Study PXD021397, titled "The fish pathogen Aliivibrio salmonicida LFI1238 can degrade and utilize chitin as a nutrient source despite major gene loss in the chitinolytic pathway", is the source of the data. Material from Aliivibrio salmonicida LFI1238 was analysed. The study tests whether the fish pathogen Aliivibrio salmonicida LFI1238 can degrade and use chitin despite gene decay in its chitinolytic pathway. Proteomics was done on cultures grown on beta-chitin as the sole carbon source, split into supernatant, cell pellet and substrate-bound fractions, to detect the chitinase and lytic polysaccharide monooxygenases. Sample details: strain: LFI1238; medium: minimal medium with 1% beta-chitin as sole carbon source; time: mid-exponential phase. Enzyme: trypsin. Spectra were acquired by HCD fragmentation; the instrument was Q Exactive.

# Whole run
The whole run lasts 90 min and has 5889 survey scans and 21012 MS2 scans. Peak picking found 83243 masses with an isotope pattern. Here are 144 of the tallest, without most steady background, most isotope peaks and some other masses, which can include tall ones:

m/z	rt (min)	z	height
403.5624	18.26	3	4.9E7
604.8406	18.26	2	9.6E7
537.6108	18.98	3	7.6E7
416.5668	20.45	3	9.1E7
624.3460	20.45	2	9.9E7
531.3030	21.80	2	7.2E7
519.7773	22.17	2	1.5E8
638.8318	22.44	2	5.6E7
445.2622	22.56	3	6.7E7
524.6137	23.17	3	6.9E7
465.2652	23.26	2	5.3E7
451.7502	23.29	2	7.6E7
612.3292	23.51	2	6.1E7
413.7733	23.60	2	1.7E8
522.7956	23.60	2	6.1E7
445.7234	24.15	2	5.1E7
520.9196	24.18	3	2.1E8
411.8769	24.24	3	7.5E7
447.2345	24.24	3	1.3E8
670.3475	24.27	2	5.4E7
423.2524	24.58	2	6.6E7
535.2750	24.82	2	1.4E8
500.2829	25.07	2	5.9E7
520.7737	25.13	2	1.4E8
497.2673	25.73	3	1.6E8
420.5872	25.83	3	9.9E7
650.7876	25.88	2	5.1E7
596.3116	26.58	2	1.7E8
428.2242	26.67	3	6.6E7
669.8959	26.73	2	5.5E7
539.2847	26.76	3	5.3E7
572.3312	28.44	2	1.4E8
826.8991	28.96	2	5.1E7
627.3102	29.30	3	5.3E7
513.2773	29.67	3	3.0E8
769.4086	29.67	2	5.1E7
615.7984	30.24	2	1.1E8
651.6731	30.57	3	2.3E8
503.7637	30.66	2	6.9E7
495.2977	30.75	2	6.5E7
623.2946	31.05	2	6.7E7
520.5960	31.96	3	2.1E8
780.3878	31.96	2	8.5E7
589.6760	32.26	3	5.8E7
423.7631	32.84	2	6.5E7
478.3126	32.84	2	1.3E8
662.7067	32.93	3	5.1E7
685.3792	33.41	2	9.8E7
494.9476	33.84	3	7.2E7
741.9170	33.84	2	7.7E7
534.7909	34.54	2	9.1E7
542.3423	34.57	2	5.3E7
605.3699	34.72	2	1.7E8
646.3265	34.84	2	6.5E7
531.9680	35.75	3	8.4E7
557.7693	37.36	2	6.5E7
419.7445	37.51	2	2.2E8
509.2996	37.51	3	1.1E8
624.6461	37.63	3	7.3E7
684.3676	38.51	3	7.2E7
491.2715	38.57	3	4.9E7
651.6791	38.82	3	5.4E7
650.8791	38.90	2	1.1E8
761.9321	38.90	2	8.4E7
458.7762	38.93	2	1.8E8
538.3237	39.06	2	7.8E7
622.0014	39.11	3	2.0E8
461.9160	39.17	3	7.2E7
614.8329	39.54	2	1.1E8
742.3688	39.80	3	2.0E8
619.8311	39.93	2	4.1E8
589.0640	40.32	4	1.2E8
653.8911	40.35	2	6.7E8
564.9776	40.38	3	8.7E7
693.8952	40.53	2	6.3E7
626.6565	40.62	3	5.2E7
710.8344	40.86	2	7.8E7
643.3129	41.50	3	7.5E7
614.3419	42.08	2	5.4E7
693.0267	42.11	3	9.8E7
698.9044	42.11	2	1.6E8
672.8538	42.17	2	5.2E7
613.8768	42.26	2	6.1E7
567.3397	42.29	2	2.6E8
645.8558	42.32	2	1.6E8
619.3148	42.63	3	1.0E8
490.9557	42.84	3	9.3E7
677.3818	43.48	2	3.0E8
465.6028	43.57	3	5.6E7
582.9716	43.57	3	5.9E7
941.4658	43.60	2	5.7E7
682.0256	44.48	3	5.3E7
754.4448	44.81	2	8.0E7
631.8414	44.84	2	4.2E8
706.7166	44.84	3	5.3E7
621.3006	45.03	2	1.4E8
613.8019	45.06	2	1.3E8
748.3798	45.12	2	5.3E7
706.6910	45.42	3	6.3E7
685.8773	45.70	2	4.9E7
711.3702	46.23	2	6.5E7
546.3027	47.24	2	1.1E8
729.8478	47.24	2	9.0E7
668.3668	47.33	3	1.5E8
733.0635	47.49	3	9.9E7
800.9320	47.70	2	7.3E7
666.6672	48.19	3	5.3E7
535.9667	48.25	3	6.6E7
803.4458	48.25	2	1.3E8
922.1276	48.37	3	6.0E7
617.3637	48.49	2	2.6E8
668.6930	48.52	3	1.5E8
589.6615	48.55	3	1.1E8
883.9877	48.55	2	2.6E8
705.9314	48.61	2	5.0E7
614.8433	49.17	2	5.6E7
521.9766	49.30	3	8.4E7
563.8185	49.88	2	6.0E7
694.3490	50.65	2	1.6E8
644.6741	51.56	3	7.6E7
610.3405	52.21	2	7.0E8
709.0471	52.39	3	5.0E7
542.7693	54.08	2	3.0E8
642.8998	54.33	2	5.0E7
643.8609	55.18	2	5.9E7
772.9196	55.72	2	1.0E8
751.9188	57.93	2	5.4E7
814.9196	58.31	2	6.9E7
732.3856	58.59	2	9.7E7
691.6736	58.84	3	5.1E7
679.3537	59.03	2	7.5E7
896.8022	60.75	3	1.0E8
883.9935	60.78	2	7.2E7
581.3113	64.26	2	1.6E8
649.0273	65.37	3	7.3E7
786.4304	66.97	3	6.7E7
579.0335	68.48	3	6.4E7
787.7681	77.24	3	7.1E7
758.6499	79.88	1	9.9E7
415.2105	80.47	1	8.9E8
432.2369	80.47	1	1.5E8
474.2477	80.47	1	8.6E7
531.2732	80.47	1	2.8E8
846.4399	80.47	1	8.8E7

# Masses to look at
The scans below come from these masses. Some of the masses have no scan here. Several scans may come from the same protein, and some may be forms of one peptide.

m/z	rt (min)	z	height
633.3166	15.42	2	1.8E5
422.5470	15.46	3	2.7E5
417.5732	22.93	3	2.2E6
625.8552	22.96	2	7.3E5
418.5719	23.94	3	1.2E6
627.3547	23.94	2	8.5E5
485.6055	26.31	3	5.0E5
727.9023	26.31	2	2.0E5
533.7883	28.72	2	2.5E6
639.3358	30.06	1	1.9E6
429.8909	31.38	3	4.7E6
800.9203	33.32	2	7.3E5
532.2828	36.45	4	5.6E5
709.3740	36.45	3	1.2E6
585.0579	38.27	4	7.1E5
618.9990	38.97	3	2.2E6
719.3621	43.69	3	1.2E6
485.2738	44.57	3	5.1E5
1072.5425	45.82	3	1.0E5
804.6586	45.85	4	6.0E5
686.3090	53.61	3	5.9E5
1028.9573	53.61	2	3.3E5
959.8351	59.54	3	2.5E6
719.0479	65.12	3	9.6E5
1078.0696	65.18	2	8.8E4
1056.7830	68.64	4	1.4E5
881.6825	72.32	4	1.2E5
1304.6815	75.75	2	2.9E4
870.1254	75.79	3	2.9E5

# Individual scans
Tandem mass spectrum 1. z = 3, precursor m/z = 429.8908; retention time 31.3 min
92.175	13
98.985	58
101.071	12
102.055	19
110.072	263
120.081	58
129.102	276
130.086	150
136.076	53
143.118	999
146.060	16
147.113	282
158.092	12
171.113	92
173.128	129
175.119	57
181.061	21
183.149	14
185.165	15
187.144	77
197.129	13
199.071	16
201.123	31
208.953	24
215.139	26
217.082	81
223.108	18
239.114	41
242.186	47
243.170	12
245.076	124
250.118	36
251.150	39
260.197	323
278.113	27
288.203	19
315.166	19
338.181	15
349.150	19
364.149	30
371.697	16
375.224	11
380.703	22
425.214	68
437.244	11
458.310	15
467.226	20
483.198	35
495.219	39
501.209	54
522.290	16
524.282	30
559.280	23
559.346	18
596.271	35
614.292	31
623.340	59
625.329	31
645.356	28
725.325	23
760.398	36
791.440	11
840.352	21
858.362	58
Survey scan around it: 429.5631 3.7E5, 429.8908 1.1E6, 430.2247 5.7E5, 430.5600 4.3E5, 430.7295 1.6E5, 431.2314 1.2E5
Peaks accounted for:
m/z 147.113: y_1 +K
m/z 260.197: y_2 +L
m/z 375.224: y_3 +D
m/z 522.290: y_4 +F
m/z 623.340: y_5 +T
m/z 760.398: y_6 +H
m/z 380.703: y_6 2+
m/z 437.244: y_7 2+ +L
m/z 559.280: y_9 2+ +DE
m/z 171.113: b_2 +GI
m/z 129.102: y_1-H2O
m/z 130.086: y_1-NH3
m/z 242.186: y_2-H2O
m/z 243.170: y_2-NH3
m/z 371.697: y_6-H2O 2+
m/z 143.118: a_2
m/z 217.082: int DE-CO
m/z 239.114: int HT
m/z 245.076: int DE
m/z 251.150: int LH
m/z 364.149: int TFD
m/z 495.219: int DELH
m/z 501.209: int HTFD
m/z 102.055: immonium E
m/z 110.072: immonium H
m/z 120.081: immonium F
Candidate: GIDELHTFDLK
Confidence: very high, 99%
From: N-succinylarginine dihydrolase (astB, B6EQ59)

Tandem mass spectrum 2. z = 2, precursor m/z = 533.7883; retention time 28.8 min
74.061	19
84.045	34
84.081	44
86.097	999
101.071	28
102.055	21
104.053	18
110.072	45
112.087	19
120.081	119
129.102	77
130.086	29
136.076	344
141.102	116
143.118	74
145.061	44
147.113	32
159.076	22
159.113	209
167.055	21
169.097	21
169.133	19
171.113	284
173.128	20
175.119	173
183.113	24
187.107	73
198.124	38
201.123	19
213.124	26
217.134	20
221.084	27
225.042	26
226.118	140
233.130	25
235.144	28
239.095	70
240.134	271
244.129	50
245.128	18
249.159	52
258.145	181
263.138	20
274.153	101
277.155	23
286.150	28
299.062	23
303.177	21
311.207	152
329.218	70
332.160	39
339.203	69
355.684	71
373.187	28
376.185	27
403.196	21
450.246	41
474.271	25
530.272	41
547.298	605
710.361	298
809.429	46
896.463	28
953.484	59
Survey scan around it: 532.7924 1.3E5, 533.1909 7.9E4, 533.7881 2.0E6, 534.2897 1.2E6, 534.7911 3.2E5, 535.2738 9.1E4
Peaks accounted for:
m/z 175.119: y_1 +R
m/z 303.177: y_2 +Q
m/z 450.246: y_3 +F
m/z 547.298: y_4 +P
m/z 274.153: y_4 2+
m/z 710.361: y_5 +Y
m/z 355.684: y_5 2+
m/z 809.429: y_6 +V
m/z 896.463: y_7 +S
m/z 953.484: y_8 +G
m/z 171.113: b_2 +LG
m/z 258.145: b_3 +S
m/z 286.150: y_2-NH3
m/z 530.272: y_4-NH3
m/z 240.134: b_3-H2O
m/z 339.203: b_4-H2O
m/z 143.118: a_2
m/z 145.061: int GS
m/z 159.113: int SV-CO
m/z 169.097: int SV-H2O
m/z 187.107: int SV
m/z 217.134: int PF-CO
m/z 226.118: int GSV-H2O
m/z 235.144: int VY-CO
m/z 244.129: int GSV
m/z 245.128: int PF
m/z 263.138: int VY
m/z 373.187: int PFQ
m/z 84.045: immonium Q-NH3
m/z 86.097: immonium L/I
m/z 101.071: immonium Q
m/z 112.087: immonium R-NH3
m/z 120.081: immonium F
m/z 136.076: immonium Y
Candidate: LGSVYPFQR
Confidence: very high, 99%
From: N-succinylarginine dihydrolase (astB, B6EQ59)

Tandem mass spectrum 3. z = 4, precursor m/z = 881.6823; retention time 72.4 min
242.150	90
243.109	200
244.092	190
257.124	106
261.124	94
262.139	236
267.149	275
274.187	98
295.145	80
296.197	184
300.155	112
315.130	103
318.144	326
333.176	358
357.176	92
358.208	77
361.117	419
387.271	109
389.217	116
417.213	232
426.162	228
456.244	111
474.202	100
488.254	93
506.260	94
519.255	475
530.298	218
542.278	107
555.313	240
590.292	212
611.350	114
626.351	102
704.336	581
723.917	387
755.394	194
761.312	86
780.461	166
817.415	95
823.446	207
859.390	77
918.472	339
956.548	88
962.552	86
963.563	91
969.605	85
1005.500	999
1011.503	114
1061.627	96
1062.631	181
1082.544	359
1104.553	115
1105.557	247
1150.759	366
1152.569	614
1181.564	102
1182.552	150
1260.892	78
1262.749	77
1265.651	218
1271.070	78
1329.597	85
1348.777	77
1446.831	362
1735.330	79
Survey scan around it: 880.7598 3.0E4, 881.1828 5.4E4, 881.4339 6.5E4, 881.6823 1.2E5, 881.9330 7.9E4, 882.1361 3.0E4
Peaks accounted for:
m/z 262.139: y_2 +DK
m/z 333.176: y_3 +A
m/z 519.255: y_4 +W
m/z 590.292: y_5 +A
m/z 704.336: y_6 +N
m/z 817.415: y_7 +L
m/z 918.472: y_8 +T
m/z 1005.500: y_9 +S
m/z 1152.569: y_10 +F
m/z 1265.651: y_11 +L
m/z 555.313: b_5
m/z 626.351: b_6 +A
m/z 755.394: b_7 +E
m/z 1011.503: b_9 +QQ
m/z 1082.544: b_10 +A
m/z 243.109: int NQ
m/z 244.092: int NE
m/z 257.124: int QQ
m/z 315.130: int NEA
m/z 357.176: int LNE
m/z 361.117: int MND
m/z 456.244: int VLNE
m/z 474.202: int LMND
Candidate: VVLNEAEQQAVNQQTLMNDMLFSTLNAWADK picked at isotope +2
Confidence: high, 85%
From: N-succinylarginine dihydrolase (astB, B6EQ59)

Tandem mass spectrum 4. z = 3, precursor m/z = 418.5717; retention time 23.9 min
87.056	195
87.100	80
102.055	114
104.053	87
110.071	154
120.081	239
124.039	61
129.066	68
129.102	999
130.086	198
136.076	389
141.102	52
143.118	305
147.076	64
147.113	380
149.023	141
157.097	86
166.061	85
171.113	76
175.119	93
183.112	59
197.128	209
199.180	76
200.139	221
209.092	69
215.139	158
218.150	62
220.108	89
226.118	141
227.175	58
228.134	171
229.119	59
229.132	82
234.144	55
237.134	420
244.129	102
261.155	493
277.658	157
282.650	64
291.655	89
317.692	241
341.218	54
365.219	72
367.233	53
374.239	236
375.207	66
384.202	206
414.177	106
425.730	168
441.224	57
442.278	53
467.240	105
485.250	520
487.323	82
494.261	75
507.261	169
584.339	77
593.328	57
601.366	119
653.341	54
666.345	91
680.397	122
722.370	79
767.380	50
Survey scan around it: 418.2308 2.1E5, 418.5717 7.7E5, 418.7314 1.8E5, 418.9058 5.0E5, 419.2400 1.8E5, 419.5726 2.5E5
Peaks accounted for:
m/z 147.113: y_1 +K
m/z 261.155: y_2 +N
m/z 374.239: y_3 +I
m/z 487.323: y_4 +L
m/z 601.366: y_5 +N
m/z 237.134: b_2 +VH
m/z 384.202: b_3 +F
m/z 485.250: b_4 +T
m/z 291.655: b_5 2+ +P
m/z 653.341: b_6 +A
m/z 767.380: b_7 +N
m/z 129.102: y_1-H2O
m/z 130.086: y_1-NH3
m/z 244.129: y_2-NH3
m/z 584.339: y_5-NH3
m/z 467.240: b_4-H2O
m/z 282.650: b_5-H2O 2+
m/z 341.218: int NLI
m/z 87.056: immonium N
m/z 110.071: immonium H
m/z 120.081: immonium F
Candidate: VHFTPANLINK
Confidence: very high, 99%
From: N-succinylarginine dihydrolase (astB, B6EQ59)

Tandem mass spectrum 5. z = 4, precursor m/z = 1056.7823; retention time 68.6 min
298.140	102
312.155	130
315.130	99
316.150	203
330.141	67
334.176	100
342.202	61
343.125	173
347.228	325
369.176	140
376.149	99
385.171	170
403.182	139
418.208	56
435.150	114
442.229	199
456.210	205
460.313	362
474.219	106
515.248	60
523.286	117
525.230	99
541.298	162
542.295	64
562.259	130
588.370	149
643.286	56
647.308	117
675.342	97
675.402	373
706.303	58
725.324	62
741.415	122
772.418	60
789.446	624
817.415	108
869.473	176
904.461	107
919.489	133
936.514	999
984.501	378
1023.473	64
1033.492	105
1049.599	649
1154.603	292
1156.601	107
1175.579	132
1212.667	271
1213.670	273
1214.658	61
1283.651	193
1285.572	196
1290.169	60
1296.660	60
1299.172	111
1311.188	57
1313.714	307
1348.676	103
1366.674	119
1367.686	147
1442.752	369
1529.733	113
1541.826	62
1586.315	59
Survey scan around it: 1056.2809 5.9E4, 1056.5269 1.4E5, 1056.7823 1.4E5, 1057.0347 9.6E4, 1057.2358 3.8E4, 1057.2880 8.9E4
Peaks accounted for:
m/z 347.228: y_3 +VTK
m/z 460.313: y_4 +L
m/z 588.370: y_5 +Q
m/z 675.402: y_6 +S
m/z 789.446: y_7 +N
m/z 936.514: y_8 +F
m/z 1049.599: y_9 +L
m/z 1212.667: y_10 +Y
m/z 1313.714: y_11 +T
m/z 1442.752: y_12 +E
m/z 1541.826: y_13 +V
m/z 316.150: b_3 +SDL
m/z 403.182: b_4 +S
m/z 474.219: b_5 +A
m/z 1285.572: b_13
m/z 772.418: y_7-NH3
m/z 919.489: y_8-NH3
m/z 1290.169: y_23-NH3 2+
m/z 298.140: b_3-H2O
m/z 385.171: b_4-H2O
m/z 456.210: b_5-H2O
m/z 706.303: b_7-H2O
m/z 1175.579: b_23-NH3 2+
m/z 315.130: int QDA
m/z 330.141: int NSQ
m/z 342.202: int VIE
m/z 418.208: int GFNV
m/z 442.229: int PTDK
m/z 541.298: int PTDKV
m/z 1213.670: y_10 isotope
Candidate: SDLSASYGSGFNVIEVPTDKVSLQDAVETYLFNSQLVTK picked at isotope +2
Confidence: low, 60%
Other contenders: SDLSASYGSGFNVIEVPTDKVSLQ(deam)DAVETYLFNSQLVTK picked at isotope +1, very low, 30%
From: N-succinylarginine dihydrolase (astB, B6EQ59)

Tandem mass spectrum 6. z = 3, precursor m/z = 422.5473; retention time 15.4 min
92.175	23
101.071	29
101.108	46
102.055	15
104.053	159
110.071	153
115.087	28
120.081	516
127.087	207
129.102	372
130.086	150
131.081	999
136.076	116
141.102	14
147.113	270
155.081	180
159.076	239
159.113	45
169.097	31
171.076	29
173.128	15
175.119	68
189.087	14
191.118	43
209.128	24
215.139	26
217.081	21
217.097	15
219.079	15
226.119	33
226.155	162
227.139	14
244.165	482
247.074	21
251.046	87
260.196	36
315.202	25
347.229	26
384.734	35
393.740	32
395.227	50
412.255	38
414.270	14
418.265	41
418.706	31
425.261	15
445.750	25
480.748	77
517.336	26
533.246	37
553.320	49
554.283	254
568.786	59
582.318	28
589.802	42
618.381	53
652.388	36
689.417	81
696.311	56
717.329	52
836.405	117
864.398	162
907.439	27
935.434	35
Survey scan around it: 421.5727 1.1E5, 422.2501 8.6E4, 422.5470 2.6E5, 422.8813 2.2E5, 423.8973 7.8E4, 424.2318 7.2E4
Peaks accounted for:
m/z 147.113: y_1 +K
m/z 244.165: y_2 +P
m/z 315.202: y_3 +A
m/z 412.255: y_4 +P
m/z 480.748: y_8 2+
m/z 554.283: y_9 2+ +F
m/z 589.802: y_10 2+ +A
m/z 159.076: b_2 +SA
m/z 129.102: y_1-H2O
m/z 130.086: y_1-NH3
m/z 226.155: y_2-H2O
m/z 227.139: y_2-NH3
m/z 395.227: y_4-NH3
m/z 131.081: a_2
m/z 141.102: int PA-CO
m/z 169.097: int PA
m/z 533.246: int FNDR
m/z 101.108: immonium K
m/z 120.081: immonium F
m/z 136.076: immonium Y
Candidate: SAFNDRYPAPK
Confidence: very high, 99%
From: N-succinylarginine dihydrolase (astB, B6EQ59)

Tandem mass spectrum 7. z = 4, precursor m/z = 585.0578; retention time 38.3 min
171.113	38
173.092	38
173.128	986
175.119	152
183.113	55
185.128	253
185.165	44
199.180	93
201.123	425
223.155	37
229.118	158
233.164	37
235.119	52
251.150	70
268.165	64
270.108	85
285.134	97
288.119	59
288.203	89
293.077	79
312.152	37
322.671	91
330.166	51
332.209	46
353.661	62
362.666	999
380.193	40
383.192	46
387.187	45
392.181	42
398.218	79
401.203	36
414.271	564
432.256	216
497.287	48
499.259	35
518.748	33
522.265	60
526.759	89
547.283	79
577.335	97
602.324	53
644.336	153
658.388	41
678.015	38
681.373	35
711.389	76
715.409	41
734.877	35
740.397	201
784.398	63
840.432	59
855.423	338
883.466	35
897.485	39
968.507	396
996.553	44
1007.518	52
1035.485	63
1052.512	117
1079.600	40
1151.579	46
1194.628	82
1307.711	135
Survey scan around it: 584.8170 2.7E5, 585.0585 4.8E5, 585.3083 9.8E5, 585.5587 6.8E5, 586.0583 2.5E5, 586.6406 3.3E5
Peaks accounted for: none
Candidate: no peptide assigned
Several fragments fit a peptide of similar m/z: SIIDYYPGLK/2 at m/z 584.82, with b_2 201.123, y_4 414.271, y_5 577.335, y_6 740.397, y_7 855.423, y_8 968.507

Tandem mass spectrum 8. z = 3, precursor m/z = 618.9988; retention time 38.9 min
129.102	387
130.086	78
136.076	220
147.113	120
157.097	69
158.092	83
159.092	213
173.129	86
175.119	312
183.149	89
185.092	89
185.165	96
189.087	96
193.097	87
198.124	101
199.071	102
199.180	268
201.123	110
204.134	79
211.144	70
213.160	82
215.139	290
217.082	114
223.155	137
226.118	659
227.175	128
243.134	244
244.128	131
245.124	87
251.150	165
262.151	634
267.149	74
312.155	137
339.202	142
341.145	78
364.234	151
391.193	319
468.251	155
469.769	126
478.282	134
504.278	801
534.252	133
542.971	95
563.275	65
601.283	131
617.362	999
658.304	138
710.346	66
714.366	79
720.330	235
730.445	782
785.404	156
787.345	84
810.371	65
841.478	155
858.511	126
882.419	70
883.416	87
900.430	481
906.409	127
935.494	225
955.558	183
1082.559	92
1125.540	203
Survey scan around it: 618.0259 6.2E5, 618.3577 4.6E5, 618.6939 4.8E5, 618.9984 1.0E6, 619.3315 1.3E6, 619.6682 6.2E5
Peaks accounted for:
m/z 175.119: y_1 +R
m/z 262.151: y_2 +S
m/z 391.193: y_3 +E
m/z 504.278: y_4 +L
m/z 617.362: y_5 +L
m/z 730.445: y_6 +L
m/z 858.511: y_7 +Q
m/z 955.558: y_8 +P
m/z 478.282: y_8 2+
m/z 243.134: b_2 +IE
m/z 601.283: b_5 +DKD
m/z 714.366: b_6 +L
m/z 785.404: b_7 +A
m/z 900.430: b_8 +D
m/z 1125.540: b_10 +PQ
m/z 563.275: b_10 2+
m/z 158.092: y_1-NH3
m/z 245.124: y_2-NH3
m/z 244.128: y_4-NH3 2+
m/z 841.478: y_7-NH3
m/z 469.769: y_8-NH3 2+
m/z 882.419: b_8-H2O
m/z 215.139: a_2
m/z 189.087: int ES-CO
m/z 198.124: int PQ-CO
m/z 199.071: int ES-H2O
m/z 199.180: int LL-CO
m/z 217.082: int ES
m/z 226.118: int PQ
m/z 227.175: int LL
m/z 339.202: int PQL
m/z 341.145: int DPQ
Candidate: IEDKDLADPQLLLESR
Confidence: very high, 99%
From: N-succinylarginine dihydrolase (astB, B6EQ59)

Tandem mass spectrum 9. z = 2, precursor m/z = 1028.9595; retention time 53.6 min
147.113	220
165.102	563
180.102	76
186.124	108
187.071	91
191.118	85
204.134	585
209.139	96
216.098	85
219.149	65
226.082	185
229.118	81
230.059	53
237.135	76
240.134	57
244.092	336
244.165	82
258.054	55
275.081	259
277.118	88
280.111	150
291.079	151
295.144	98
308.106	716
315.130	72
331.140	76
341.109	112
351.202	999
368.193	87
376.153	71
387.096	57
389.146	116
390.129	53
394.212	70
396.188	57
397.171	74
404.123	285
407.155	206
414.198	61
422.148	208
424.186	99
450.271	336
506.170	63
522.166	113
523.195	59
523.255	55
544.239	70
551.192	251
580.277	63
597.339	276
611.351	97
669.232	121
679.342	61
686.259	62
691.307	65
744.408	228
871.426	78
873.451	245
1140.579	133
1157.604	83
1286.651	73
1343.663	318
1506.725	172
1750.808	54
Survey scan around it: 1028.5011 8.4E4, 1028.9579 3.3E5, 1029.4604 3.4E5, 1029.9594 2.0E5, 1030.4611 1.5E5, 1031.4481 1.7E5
Peaks accounted for:
m/z 147.113: y_1 +K
m/z 204.134: y_2 +G
m/z 351.202: y_3 +F
m/z 450.271: y_4 +V
m/z 597.339: y_5 +F
m/z 744.408: y_6 +F
m/z 873.451: y_7 +E
m/z 1157.604: y_10 +QGV
m/z 1286.651: y_11 +E
m/z 1343.663: y_12 +G
m/z 1506.725: y_13 +Y
m/z 308.106: b_2 +FC(cam)
m/z 422.148: b_3 +N
m/z 551.192: b_4 +E
m/z 186.124: y_2-H2O
m/z 1140.579: y_10-NH3
m/z 280.111: a_2
m/z 523.195: a_4
m/z 187.071: int GE
m/z 216.098: int NE-CO
m/z 226.082: int NE-H2O
m/z 229.118: int VE
m/z 244.092: int NE
m/z 275.081: int C(cam)N
m/z 277.118: int EF
m/z 295.144: int FF
m/z 315.130: int GEQ
m/z 389.146: int NEY-H2O
m/z 394.212: int FFV
m/z 404.123: int C(cam)NE
m/z 407.155: int NEY
m/z 414.198: int EQGV
m/z 424.186: int EFF
m/z 523.255: int VEFF
Candidate: FC(cam)NEYGEQGVEFFVFGK
Confidence: very high, 99%
From: N-succinylarginine dihydrolase (astB, B6EQ59)

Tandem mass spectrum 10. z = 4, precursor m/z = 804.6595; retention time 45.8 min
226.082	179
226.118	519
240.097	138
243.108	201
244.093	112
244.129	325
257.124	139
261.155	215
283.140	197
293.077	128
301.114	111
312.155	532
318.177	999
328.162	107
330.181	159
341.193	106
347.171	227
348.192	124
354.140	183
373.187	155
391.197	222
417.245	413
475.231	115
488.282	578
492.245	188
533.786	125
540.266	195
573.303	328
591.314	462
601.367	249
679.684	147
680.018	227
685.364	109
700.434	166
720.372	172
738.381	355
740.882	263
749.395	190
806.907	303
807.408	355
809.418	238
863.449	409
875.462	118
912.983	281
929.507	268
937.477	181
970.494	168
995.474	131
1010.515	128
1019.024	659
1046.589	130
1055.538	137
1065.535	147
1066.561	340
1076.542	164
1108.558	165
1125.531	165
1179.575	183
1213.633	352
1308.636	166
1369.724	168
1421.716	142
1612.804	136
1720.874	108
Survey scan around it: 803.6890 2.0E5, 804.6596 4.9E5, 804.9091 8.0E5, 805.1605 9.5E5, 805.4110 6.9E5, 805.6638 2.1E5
Peaks accounted for:
m/z 261.155: y_2 +NK
m/z 318.177: y_3 +G
m/z 417.245: y_4 +V
m/z 488.282: y_5 +A
m/z 601.367: y_6 +I
m/z 700.434: y_7 +V
m/z 929.507: y_9 +ND
m/z 1066.561: y_10 +H
m/z 533.786: y_10 2+
m/z 1213.633: y_11 +F
m/z 1369.724: y_13 +GV
m/z 685.364: y_13 2+
m/z 749.395: y_14 2+ +Q
m/z 1612.804: y_15 +D
m/z 806.907: y_15 2+
m/z 863.449: y_16 2+ +I
m/z 912.983: y_17 2+ +V
m/z 970.494: y_18 2+ +D
m/z 1019.024: y_19 2+ +P
m/z 679.684: y_19 3+
m/z 244.129: b_2 +DK
m/z 391.197: b_3 +F
m/z 492.245: b_4 +T
m/z 591.314: b_5 +V
m/z 738.381: b_6 +F
m/z 809.418: b_7 +A
m/z 937.477: b_8 +Q
m/z 1065.535: b_9 +Q
m/z 1179.575: b_10 +N
m/z 740.882: y_14-NH3 2+
m/z 1010.515: y_19-NH3 2+
m/z 226.118: b_2-H2O
m/z 373.187: b_3-H2O
m/z 573.303: b_5-H2O
m/z 720.372: b_6-H2O
m/z 243.108: int QN
m/z 244.093: int DQ
m/z 257.124: int QQ
m/z 301.114: int DQG
m/z 312.155: int PDV
m/z 328.162: int AQQ
m/z 330.181: int FTV-H2O
m/z 347.171: int FAQ
m/z 348.192: int FTV
m/z 475.231: int FAQQ
m/z 540.266: int PDVID
m/z 680.018: y_19 3+ isotope
m/z 807.408: y_15 2+ isotope
Candidate: DKFTVFAQQNPDVIDQGVFHNDVIAVGNK
Confidence: very high, 99%
From: N-succinylarginine dihydrolase (astB, B6EQ59)

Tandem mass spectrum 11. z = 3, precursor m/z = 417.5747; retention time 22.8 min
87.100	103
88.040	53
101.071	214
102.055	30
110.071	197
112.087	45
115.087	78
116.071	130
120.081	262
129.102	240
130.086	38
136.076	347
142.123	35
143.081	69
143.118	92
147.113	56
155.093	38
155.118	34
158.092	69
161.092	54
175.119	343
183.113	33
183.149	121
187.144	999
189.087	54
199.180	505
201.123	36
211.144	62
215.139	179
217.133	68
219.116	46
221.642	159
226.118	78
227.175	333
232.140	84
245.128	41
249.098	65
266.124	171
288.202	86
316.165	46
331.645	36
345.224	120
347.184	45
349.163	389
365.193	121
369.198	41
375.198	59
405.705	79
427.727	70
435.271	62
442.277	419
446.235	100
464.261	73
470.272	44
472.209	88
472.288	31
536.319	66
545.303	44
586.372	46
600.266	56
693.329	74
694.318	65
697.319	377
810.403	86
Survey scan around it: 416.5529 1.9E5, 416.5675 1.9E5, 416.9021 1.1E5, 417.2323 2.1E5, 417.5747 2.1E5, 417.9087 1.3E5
Peaks accounted for:
m/z 175.119: y_1 +R
m/z 472.209: y_3 +HC(cam)
m/z 600.266: y_4 +Q
m/z 697.319: y_5 +P
m/z 349.163: y_5 2+
m/z 810.403: y_6 +L
m/z 405.705: y_6 2+
m/z 215.139: b_2 +TL
m/z 158.092: y_1-NH3
m/z 187.144: a_2
m/z 101.071: immonium Q
m/z 110.071: immonium H
m/z 112.087: immonium R-NH3
Candidate: TLIILPQHC(cam)R
Confidence: very high, 99%
From: N-succinylarginine dihydrolase (astB, B6EQ59)

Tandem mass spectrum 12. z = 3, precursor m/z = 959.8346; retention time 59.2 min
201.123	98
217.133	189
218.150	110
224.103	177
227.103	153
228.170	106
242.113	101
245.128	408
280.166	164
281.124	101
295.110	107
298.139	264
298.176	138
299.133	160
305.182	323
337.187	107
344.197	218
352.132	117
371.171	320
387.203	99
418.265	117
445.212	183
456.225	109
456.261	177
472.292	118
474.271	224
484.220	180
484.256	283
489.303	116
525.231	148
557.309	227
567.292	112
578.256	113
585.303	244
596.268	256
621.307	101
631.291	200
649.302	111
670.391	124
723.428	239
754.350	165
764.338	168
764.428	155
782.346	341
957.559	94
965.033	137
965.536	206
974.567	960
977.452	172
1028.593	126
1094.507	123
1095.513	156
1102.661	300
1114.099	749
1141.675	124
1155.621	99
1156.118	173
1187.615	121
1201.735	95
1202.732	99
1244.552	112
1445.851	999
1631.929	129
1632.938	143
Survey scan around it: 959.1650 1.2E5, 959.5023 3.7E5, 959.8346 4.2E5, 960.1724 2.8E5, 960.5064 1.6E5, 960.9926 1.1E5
Peaks accounted for: none
Candidate: no peptide assigned
Several fragments fit a peptide of similar m/z: FGPSIM(ox)PGGSPEAWPFVKPIFQAISAK/3 at m/z 959.17, with y_2 218.150, y_3 305.182, y_4 418.265, y_5 489.303, b_6 649.302, y_7 764.428, y_9 974.567, y_10 1102.661, y_11 1201.735, y_13 1445.851, y_14 1631.929

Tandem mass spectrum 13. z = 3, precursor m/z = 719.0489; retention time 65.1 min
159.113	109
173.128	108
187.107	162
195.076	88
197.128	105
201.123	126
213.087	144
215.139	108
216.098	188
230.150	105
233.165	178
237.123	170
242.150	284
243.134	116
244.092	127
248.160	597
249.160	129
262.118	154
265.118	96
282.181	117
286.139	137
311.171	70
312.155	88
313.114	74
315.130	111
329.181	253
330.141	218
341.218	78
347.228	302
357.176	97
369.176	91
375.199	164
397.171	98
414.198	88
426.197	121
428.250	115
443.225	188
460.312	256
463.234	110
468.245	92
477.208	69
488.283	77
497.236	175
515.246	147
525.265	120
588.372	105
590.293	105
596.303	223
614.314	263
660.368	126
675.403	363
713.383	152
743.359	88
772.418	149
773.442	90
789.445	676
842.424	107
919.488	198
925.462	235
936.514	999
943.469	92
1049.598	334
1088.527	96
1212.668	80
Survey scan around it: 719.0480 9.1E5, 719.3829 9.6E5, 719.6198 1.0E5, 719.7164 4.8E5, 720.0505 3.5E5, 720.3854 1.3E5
Peaks accounted for:
m/z 248.160: y_2 +TK
m/z 347.228: y_3 +V
m/z 460.312: y_4 +L
m/z 588.372: y_5 +Q
m/z 675.403: y_6 +S
m/z 789.445: y_7 +N
m/z 936.514: y_8 +F
m/z 1049.598: y_9 +L
m/z 1212.668: y_10 +Y
m/z 187.107: b_2 +VS
m/z 428.250: b_4 +LQ
m/z 614.314: b_6 +DA
m/z 713.383: b_7 +V
m/z 842.424: b_8 +E
m/z 943.469: b_9 +T
m/z 230.150: y_2-H2O
m/z 772.418: y_7-NH3
m/z 919.488: y_8-NH3
m/z 282.181: b_3-H2O
m/z 525.265: b_5-H2O
m/z 596.303: b_6-H2O
m/z 925.462: b_9-H2O
m/z 1088.527: b_10-H2O
m/z 159.113: a_2
m/z 173.128: int SL-CO
m/z 201.123: int SL
m/z 216.098: int SQ
m/z 237.123: int TY-CO
m/z 242.150: int LQ
m/z 244.092: int QD
m/z 262.118: int FN
m/z 265.118: int TY
m/z 286.139: int DAV
m/z 311.171: int SLQ-H2O
m/z 315.130: int QDA
m/z 329.181: int SLQ
m/z 330.141: int NSQ
m/z 341.218: int QLV
m/z 357.176: int LQD
m/z 414.198: int QDAV
m/z 443.225: int NSQL
m/z 477.208: int FNSQ
Candidate: VSLQDAVETYLFNSQLVTK
Confidence: very high, 99%
From: N-succinylarginine dihydrolase (astB, B6EQ59)

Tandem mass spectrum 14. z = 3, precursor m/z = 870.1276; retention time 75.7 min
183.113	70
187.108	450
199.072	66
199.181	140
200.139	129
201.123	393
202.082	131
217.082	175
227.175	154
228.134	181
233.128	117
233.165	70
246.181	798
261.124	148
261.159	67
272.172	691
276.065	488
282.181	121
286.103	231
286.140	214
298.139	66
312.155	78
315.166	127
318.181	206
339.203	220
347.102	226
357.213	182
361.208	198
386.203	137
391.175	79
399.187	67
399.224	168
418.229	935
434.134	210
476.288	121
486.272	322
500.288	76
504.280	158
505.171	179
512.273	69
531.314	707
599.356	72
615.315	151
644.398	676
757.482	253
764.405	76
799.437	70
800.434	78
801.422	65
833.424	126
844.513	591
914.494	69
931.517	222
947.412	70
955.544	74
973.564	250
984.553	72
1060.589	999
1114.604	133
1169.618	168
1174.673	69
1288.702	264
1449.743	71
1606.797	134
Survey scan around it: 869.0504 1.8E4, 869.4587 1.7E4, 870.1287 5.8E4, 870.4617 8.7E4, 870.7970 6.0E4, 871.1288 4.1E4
Peaks accounted for:
m/z 246.181: y_2 +VK
m/z 361.208: y_3 +D
m/z 418.229: y_4 +G
m/z 531.314: y_5 +L
m/z 644.398: y_6 +L
m/z 757.482: y_7 +I
m/z 844.513: y_8 +S
m/z 973.564: y_9 +E
m/z 1060.589: y_10 +S
m/z 1288.702: y_12 +DI
m/z 1606.797: y_15 +SAC(cam)
m/z 187.108: b_2 +SV
m/z 357.213: b_4 +LG
m/z 504.280: b_5 +F
m/z 931.517: b_9
m/z 955.544: y_9-H2O
m/z 282.181: b_3-H2O
m/z 339.203: b_4-H2O
m/z 486.272: b_5-H2O
m/z 599.356: b_6-H2O
m/z 800.434: b_8-H2O
m/z 801.422: b_8-NH3
m/z 914.494: b_9-NH3
m/z 984.553: b_10-H2O
m/z 476.288: a_5
m/z 183.113: int LS-H2O
m/z 199.072: int SE-H2O
m/z 199.181: int IL-CO
m/z 200.139: int NI-CO
m/z 201.123: int LS
m/z 202.082: int SN
m/z 217.082: int SE
m/z 227.175: int IL
m/z 228.134: int NI
m/z 233.165: int FL-CO
m/z 261.159: int FL
m/z 276.065: int C(cam)D
m/z 286.140: int LGD
m/z 315.166: int LSN
m/z 318.181: int LGF
m/z 347.102: int AC(cam)D
m/z 386.203: int SNIA
m/z 399.224: int LLGD
m/z 434.134: int SAC(cam)D
Candidate: SVLGFLSNIASAC(cam)DISESILLGDVK
Confidence: high, 90%
From: Glucose-1-phosphate adenylyltransferase (glgC, B6EQL6)

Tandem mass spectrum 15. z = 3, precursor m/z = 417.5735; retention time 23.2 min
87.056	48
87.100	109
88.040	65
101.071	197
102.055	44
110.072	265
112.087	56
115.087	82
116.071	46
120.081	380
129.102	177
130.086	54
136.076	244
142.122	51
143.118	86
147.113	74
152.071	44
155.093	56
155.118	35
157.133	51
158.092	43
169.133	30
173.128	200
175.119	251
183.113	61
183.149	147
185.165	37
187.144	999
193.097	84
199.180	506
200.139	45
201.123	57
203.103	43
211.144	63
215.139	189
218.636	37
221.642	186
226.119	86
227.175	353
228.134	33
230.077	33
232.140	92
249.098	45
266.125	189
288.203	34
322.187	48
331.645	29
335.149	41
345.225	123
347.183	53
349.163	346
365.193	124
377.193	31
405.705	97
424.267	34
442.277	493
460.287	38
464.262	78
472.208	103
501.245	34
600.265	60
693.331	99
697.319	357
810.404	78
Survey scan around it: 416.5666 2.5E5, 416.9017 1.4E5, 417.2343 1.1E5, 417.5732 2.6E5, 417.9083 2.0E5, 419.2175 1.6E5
Same precursor as scan 11 and at about the same time. The peaks in common include that scan's b_2, y_1, y_3, y_4, y_5, y_5 2+, y_6 and y_6 2+.
Peaks accounted for:
m/z 175.119: y_1 +R
m/z 335.149: y_2 +C(cam)
m/z 472.208: y_3 +H
m/z 600.265: y_4 +Q
m/z 697.319: y_5 +P
m/z 349.163: y_5 2+
m/z 810.404: y_6 +L
m/z 405.705: y_6 2+
m/z 215.139: b_2 +TL
m/z 158.092: y_1-NH3
m/z 187.144: a_2
m/z 101.071: immonium Q
m/z 110.072: immonium H
m/z 112.087: immonium R-NH3
Candidate: TLIILPQHC(cam)R
Confidence: very high, 99%
From: N-succinylarginine dihydrolase (astB, B6EQ59)

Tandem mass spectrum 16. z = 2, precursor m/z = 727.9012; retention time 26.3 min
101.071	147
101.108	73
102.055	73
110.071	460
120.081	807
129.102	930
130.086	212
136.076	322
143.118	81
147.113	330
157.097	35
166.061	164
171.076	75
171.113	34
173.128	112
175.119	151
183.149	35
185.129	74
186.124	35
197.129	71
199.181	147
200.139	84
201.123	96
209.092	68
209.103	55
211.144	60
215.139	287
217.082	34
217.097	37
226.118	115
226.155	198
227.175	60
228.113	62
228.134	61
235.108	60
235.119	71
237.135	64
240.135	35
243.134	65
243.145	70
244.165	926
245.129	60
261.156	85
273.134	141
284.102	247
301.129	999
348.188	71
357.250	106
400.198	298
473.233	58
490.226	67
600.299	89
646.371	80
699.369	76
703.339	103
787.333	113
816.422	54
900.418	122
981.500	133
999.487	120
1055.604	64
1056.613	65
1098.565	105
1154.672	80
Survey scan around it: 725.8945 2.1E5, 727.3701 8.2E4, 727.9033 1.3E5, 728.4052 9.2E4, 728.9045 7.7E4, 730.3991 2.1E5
Peaks accounted for:
m/z 147.113: y_1 +K
m/z 244.165: y_2 +P
m/z 357.250: y_3 +I
m/z 1055.604: y_10
m/z 1154.672: y_11 +V
m/z 646.371: y_12 2+ +H
m/z 301.129: b_2 +YH
m/z 400.198: b_3 +V
m/z 787.333: b_7
m/z 900.418: b_8 +I
m/z 999.487: b_9 +V
m/z 1098.565: b_10 +V
m/z 129.102: y_1-H2O
m/z 130.086: y_1-NH3
m/z 226.155: y_2-H2O
m/z 273.134: a_2
m/z 143.118: int GI-CO
m/z 171.113: int GI
m/z 183.149: int IP-CO
m/z 211.144: int IP
m/z 237.135: int HV
m/z 101.071: immonium Q
m/z 101.108: immonium K
m/z 110.071: immonium H
m/z 136.076: immonium Y
m/z 1056.613: y_10 isotope
Candidate: YHVSDQGIVVIPK
Confidence: very high, 99%
From: Glucose-1-phosphate adenylyltransferase (glgC, B6EQL6)

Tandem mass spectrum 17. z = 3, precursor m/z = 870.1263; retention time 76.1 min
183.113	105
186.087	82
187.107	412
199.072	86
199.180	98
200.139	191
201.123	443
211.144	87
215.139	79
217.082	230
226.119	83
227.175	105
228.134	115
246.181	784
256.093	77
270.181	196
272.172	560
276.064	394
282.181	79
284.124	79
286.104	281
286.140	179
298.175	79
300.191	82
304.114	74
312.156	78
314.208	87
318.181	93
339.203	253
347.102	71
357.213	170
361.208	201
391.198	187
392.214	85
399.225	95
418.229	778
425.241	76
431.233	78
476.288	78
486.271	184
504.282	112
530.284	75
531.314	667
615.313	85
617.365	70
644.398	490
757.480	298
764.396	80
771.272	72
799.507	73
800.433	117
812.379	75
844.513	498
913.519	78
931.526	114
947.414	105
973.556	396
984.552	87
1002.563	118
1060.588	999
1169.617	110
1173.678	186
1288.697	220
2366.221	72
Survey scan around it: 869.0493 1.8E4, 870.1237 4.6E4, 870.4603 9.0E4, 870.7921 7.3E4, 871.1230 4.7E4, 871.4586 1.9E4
Same precursor as scan 14 and at about the same time. Shared peaks include that scan's y_4, y_5, y_6, y_7, y_8, y_9, y_10 and y_12.
Peaks accounted for:
m/z 246.181: y_2 +VK
m/z 361.208: y_3 +D
m/z 418.229: y_4 +G
m/z 531.314: y_5 +L
m/z 644.398: y_6 +L
m/z 757.480: y_7 +I
m/z 844.513: y_8 +S
m/z 973.556: y_9 +E
m/z 1060.588: y_10 +S
m/z 1173.678: y_11 +I
m/z 1288.697: y_12 +D
m/z 187.107: b_2 +SV
m/z 300.191: b_3 +L
m/z 357.213: b_4 +G
m/z 504.282: b_5 +F
m/z 617.365: b_6 +L
m/z 931.526: b_9 +SNI
m/z 1002.563: b_10 +A
m/z 282.181: b_3-H2O
m/z 339.203: b_4-H2O
m/z 486.271: b_5-H2O
m/z 800.433: b_8-H2O
m/z 913.519: b_9-H2O
m/z 984.552: b_10-H2O
m/z 476.288: a_5
m/z 183.113: int LS-H2O
m/z 199.072: int SE-H2O
m/z 199.180: int IL-CO
m/z 200.139: int NI-CO
m/z 201.123: int LS
m/z 217.082: int SE
m/z 227.175: int IL
m/z 228.134: int NI
m/z 270.181: int VLG
m/z 276.064: int C(cam)D
m/z 286.104: int SES-H2O
m/z 286.140: int LGD
m/z 304.114: int SES
m/z 314.208: int SIL
m/z 318.181: int LGF
m/z 347.102: int AC(cam)D
m/z 399.225: int LLGD
Candidate: SVLGFLSNIASAC(cam)DISESILLGDVK
Confidence: very high, 99%
From: Glucose-1-phosphate adenylyltransferase (glgC, B6EQL6)

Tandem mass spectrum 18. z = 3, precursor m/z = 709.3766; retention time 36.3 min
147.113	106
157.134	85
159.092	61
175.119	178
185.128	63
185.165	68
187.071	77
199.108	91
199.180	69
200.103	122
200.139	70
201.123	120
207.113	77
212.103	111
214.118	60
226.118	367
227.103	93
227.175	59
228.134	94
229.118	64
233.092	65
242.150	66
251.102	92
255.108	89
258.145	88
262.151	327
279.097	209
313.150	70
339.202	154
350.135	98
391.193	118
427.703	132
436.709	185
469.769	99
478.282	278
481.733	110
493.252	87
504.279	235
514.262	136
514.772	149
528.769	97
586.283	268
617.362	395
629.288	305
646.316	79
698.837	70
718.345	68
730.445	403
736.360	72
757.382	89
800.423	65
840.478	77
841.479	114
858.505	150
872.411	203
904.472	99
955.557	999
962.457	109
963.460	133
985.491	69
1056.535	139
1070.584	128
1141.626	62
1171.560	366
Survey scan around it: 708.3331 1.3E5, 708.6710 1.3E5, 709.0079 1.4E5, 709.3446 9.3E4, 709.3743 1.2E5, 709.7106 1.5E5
Relative to scan 8, this peptide measures about 271.13 Da heavier. The peaks in common include scan 8's y_2, y_3, y_4, y_5, y_6, y_7, y_8 and y_8 2+. Shifted by that mass: that scan's b_2 to 514.262 (b_4 here), b_5 to 872.411 (b_7 here), b_6 to 985.491 (b_8 here), b_7 to 1056.535 (b_9 here), b_8 to 1171.560 (b_10 here).
Peaks accounted for:
m/z 175.119: y_1 +R
m/z 262.151: y_2 +S
m/z 391.193: y_3 +E
m/z 504.279: y_4 +L
m/z 617.362: y_5 +L
m/z 730.445: y_6 +L
m/z 858.505: y_7 +Q
m/z 955.557: y_8 +P
m/z 478.282: y_8 2+
m/z 1070.584: y_9 +D
m/z 1141.626: y_10 +A
m/z 514.262: b_4
m/z 629.288: b_5 +D
m/z 757.382: b_6 +K
m/z 872.411: b_7 +D
m/z 436.709: b_7 2+
m/z 985.491: b_8 +L
m/z 493.252: b_8 2+
m/z 1056.535: b_9 +A
m/z 528.769: b_9 2+
m/z 1171.560: b_10 +D
m/z 586.283: b_10 2+
m/z 698.837: b_12 2+ +PQ
m/z 841.479: y_7-NH3
m/z 469.769: y_8-NH3 2+
m/z 255.108: b_2-NH3
m/z 427.703: b_7-H2O 2+
m/z 157.134: int LA-CO
m/z 185.128: int LA
m/z 187.071: int AD
m/z 199.180: int LL-CO
m/z 201.123: int DL-CO
m/z 226.118: int PQ
m/z 227.175: int LL
m/z 229.118: int DL
m/z 242.150: int QL
m/z 339.202: int PQL
Candidate: DRIEDKDLADPQLLLESR
Confidence: very high, 99%
From: N-succinylarginine dihydrolase (astB, B6EQ59)

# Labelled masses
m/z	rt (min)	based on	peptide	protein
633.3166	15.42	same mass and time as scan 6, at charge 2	SAFNDRYPAPK	astB
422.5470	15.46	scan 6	SAFNDRYPAPK	astB
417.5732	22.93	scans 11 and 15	TLIILPQHC(cam)R	astB
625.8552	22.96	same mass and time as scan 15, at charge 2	TLIILPQHC(cam)R	astB
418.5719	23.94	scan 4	VHFTPANLINK	astB
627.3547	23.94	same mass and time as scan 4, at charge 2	VHFTPANLINK	astB
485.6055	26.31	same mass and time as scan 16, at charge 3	YHVSDQGIVVIPK	glgC
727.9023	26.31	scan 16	YHVSDQGIVVIPK	glgC
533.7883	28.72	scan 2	LGSVYPFQR	astB
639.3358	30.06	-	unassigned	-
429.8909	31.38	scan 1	GIDELHTFDLK	astB
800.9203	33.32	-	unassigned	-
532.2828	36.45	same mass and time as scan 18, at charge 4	DRIEDKDLADPQLLLESR	astB
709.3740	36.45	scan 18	DRIEDKDLADPQLLLESR	astB
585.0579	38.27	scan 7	unassigned	-
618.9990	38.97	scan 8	IEDKDLADPQLLLESR	astB
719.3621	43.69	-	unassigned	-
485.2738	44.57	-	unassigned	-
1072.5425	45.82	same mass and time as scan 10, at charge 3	DKFTVFAQQNPDVIDQGVFHNDVIAVGNK	astB
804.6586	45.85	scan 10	DKFTVFAQQNPDVIDQGVFHNDVIAVGNK	astB
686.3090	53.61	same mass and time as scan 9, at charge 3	FC(cam)NEYGEQGVEFFVFGK	astB
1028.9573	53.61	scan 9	FC(cam)NEYGEQGVEFFVFGK	astB
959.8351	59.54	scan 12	unassigned	-
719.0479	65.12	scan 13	VSLQDAVETYLFNSQLVTK	astB
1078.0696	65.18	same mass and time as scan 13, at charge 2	VSLQDAVETYLFNSQLVTK	astB
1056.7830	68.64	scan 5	SDLSASYGSGFNVIEVPTDKVSLQDAVETYLFNSQLVTK picked at isotope +2 (uncertain)	astB
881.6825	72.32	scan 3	VVLNEAEQQAVNQQTLMNDMLFSTLNAWADK picked at isotope +2	astB
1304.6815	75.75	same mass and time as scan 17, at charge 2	SVLGFLSNIASAC(cam)DISESILLGDVK	glgC
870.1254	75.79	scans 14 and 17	SVLGFLSNIASAC(cam)DISESILLGDVK	glgC

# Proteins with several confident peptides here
- Scans 1, 2, 3, 4, 5, 6, 8, 9, 10, 11, 13, 15 and 18: 12 peptides of N-succinylarginine dihydrolase (astB, B6EQ59). These scans cover residues 125-135, 182-209, 231-259, 277-315, 320-329, 347-357, 373-403, 407-424 and 436-444 of its 444 residues.
- Scans 14, 16 and 17: 2 peptides of Glucose-1-phosphate adenylyltransferase (glgC, B6EQL6). These scans cover residues 341-365 and 400-412 of its 418 residues.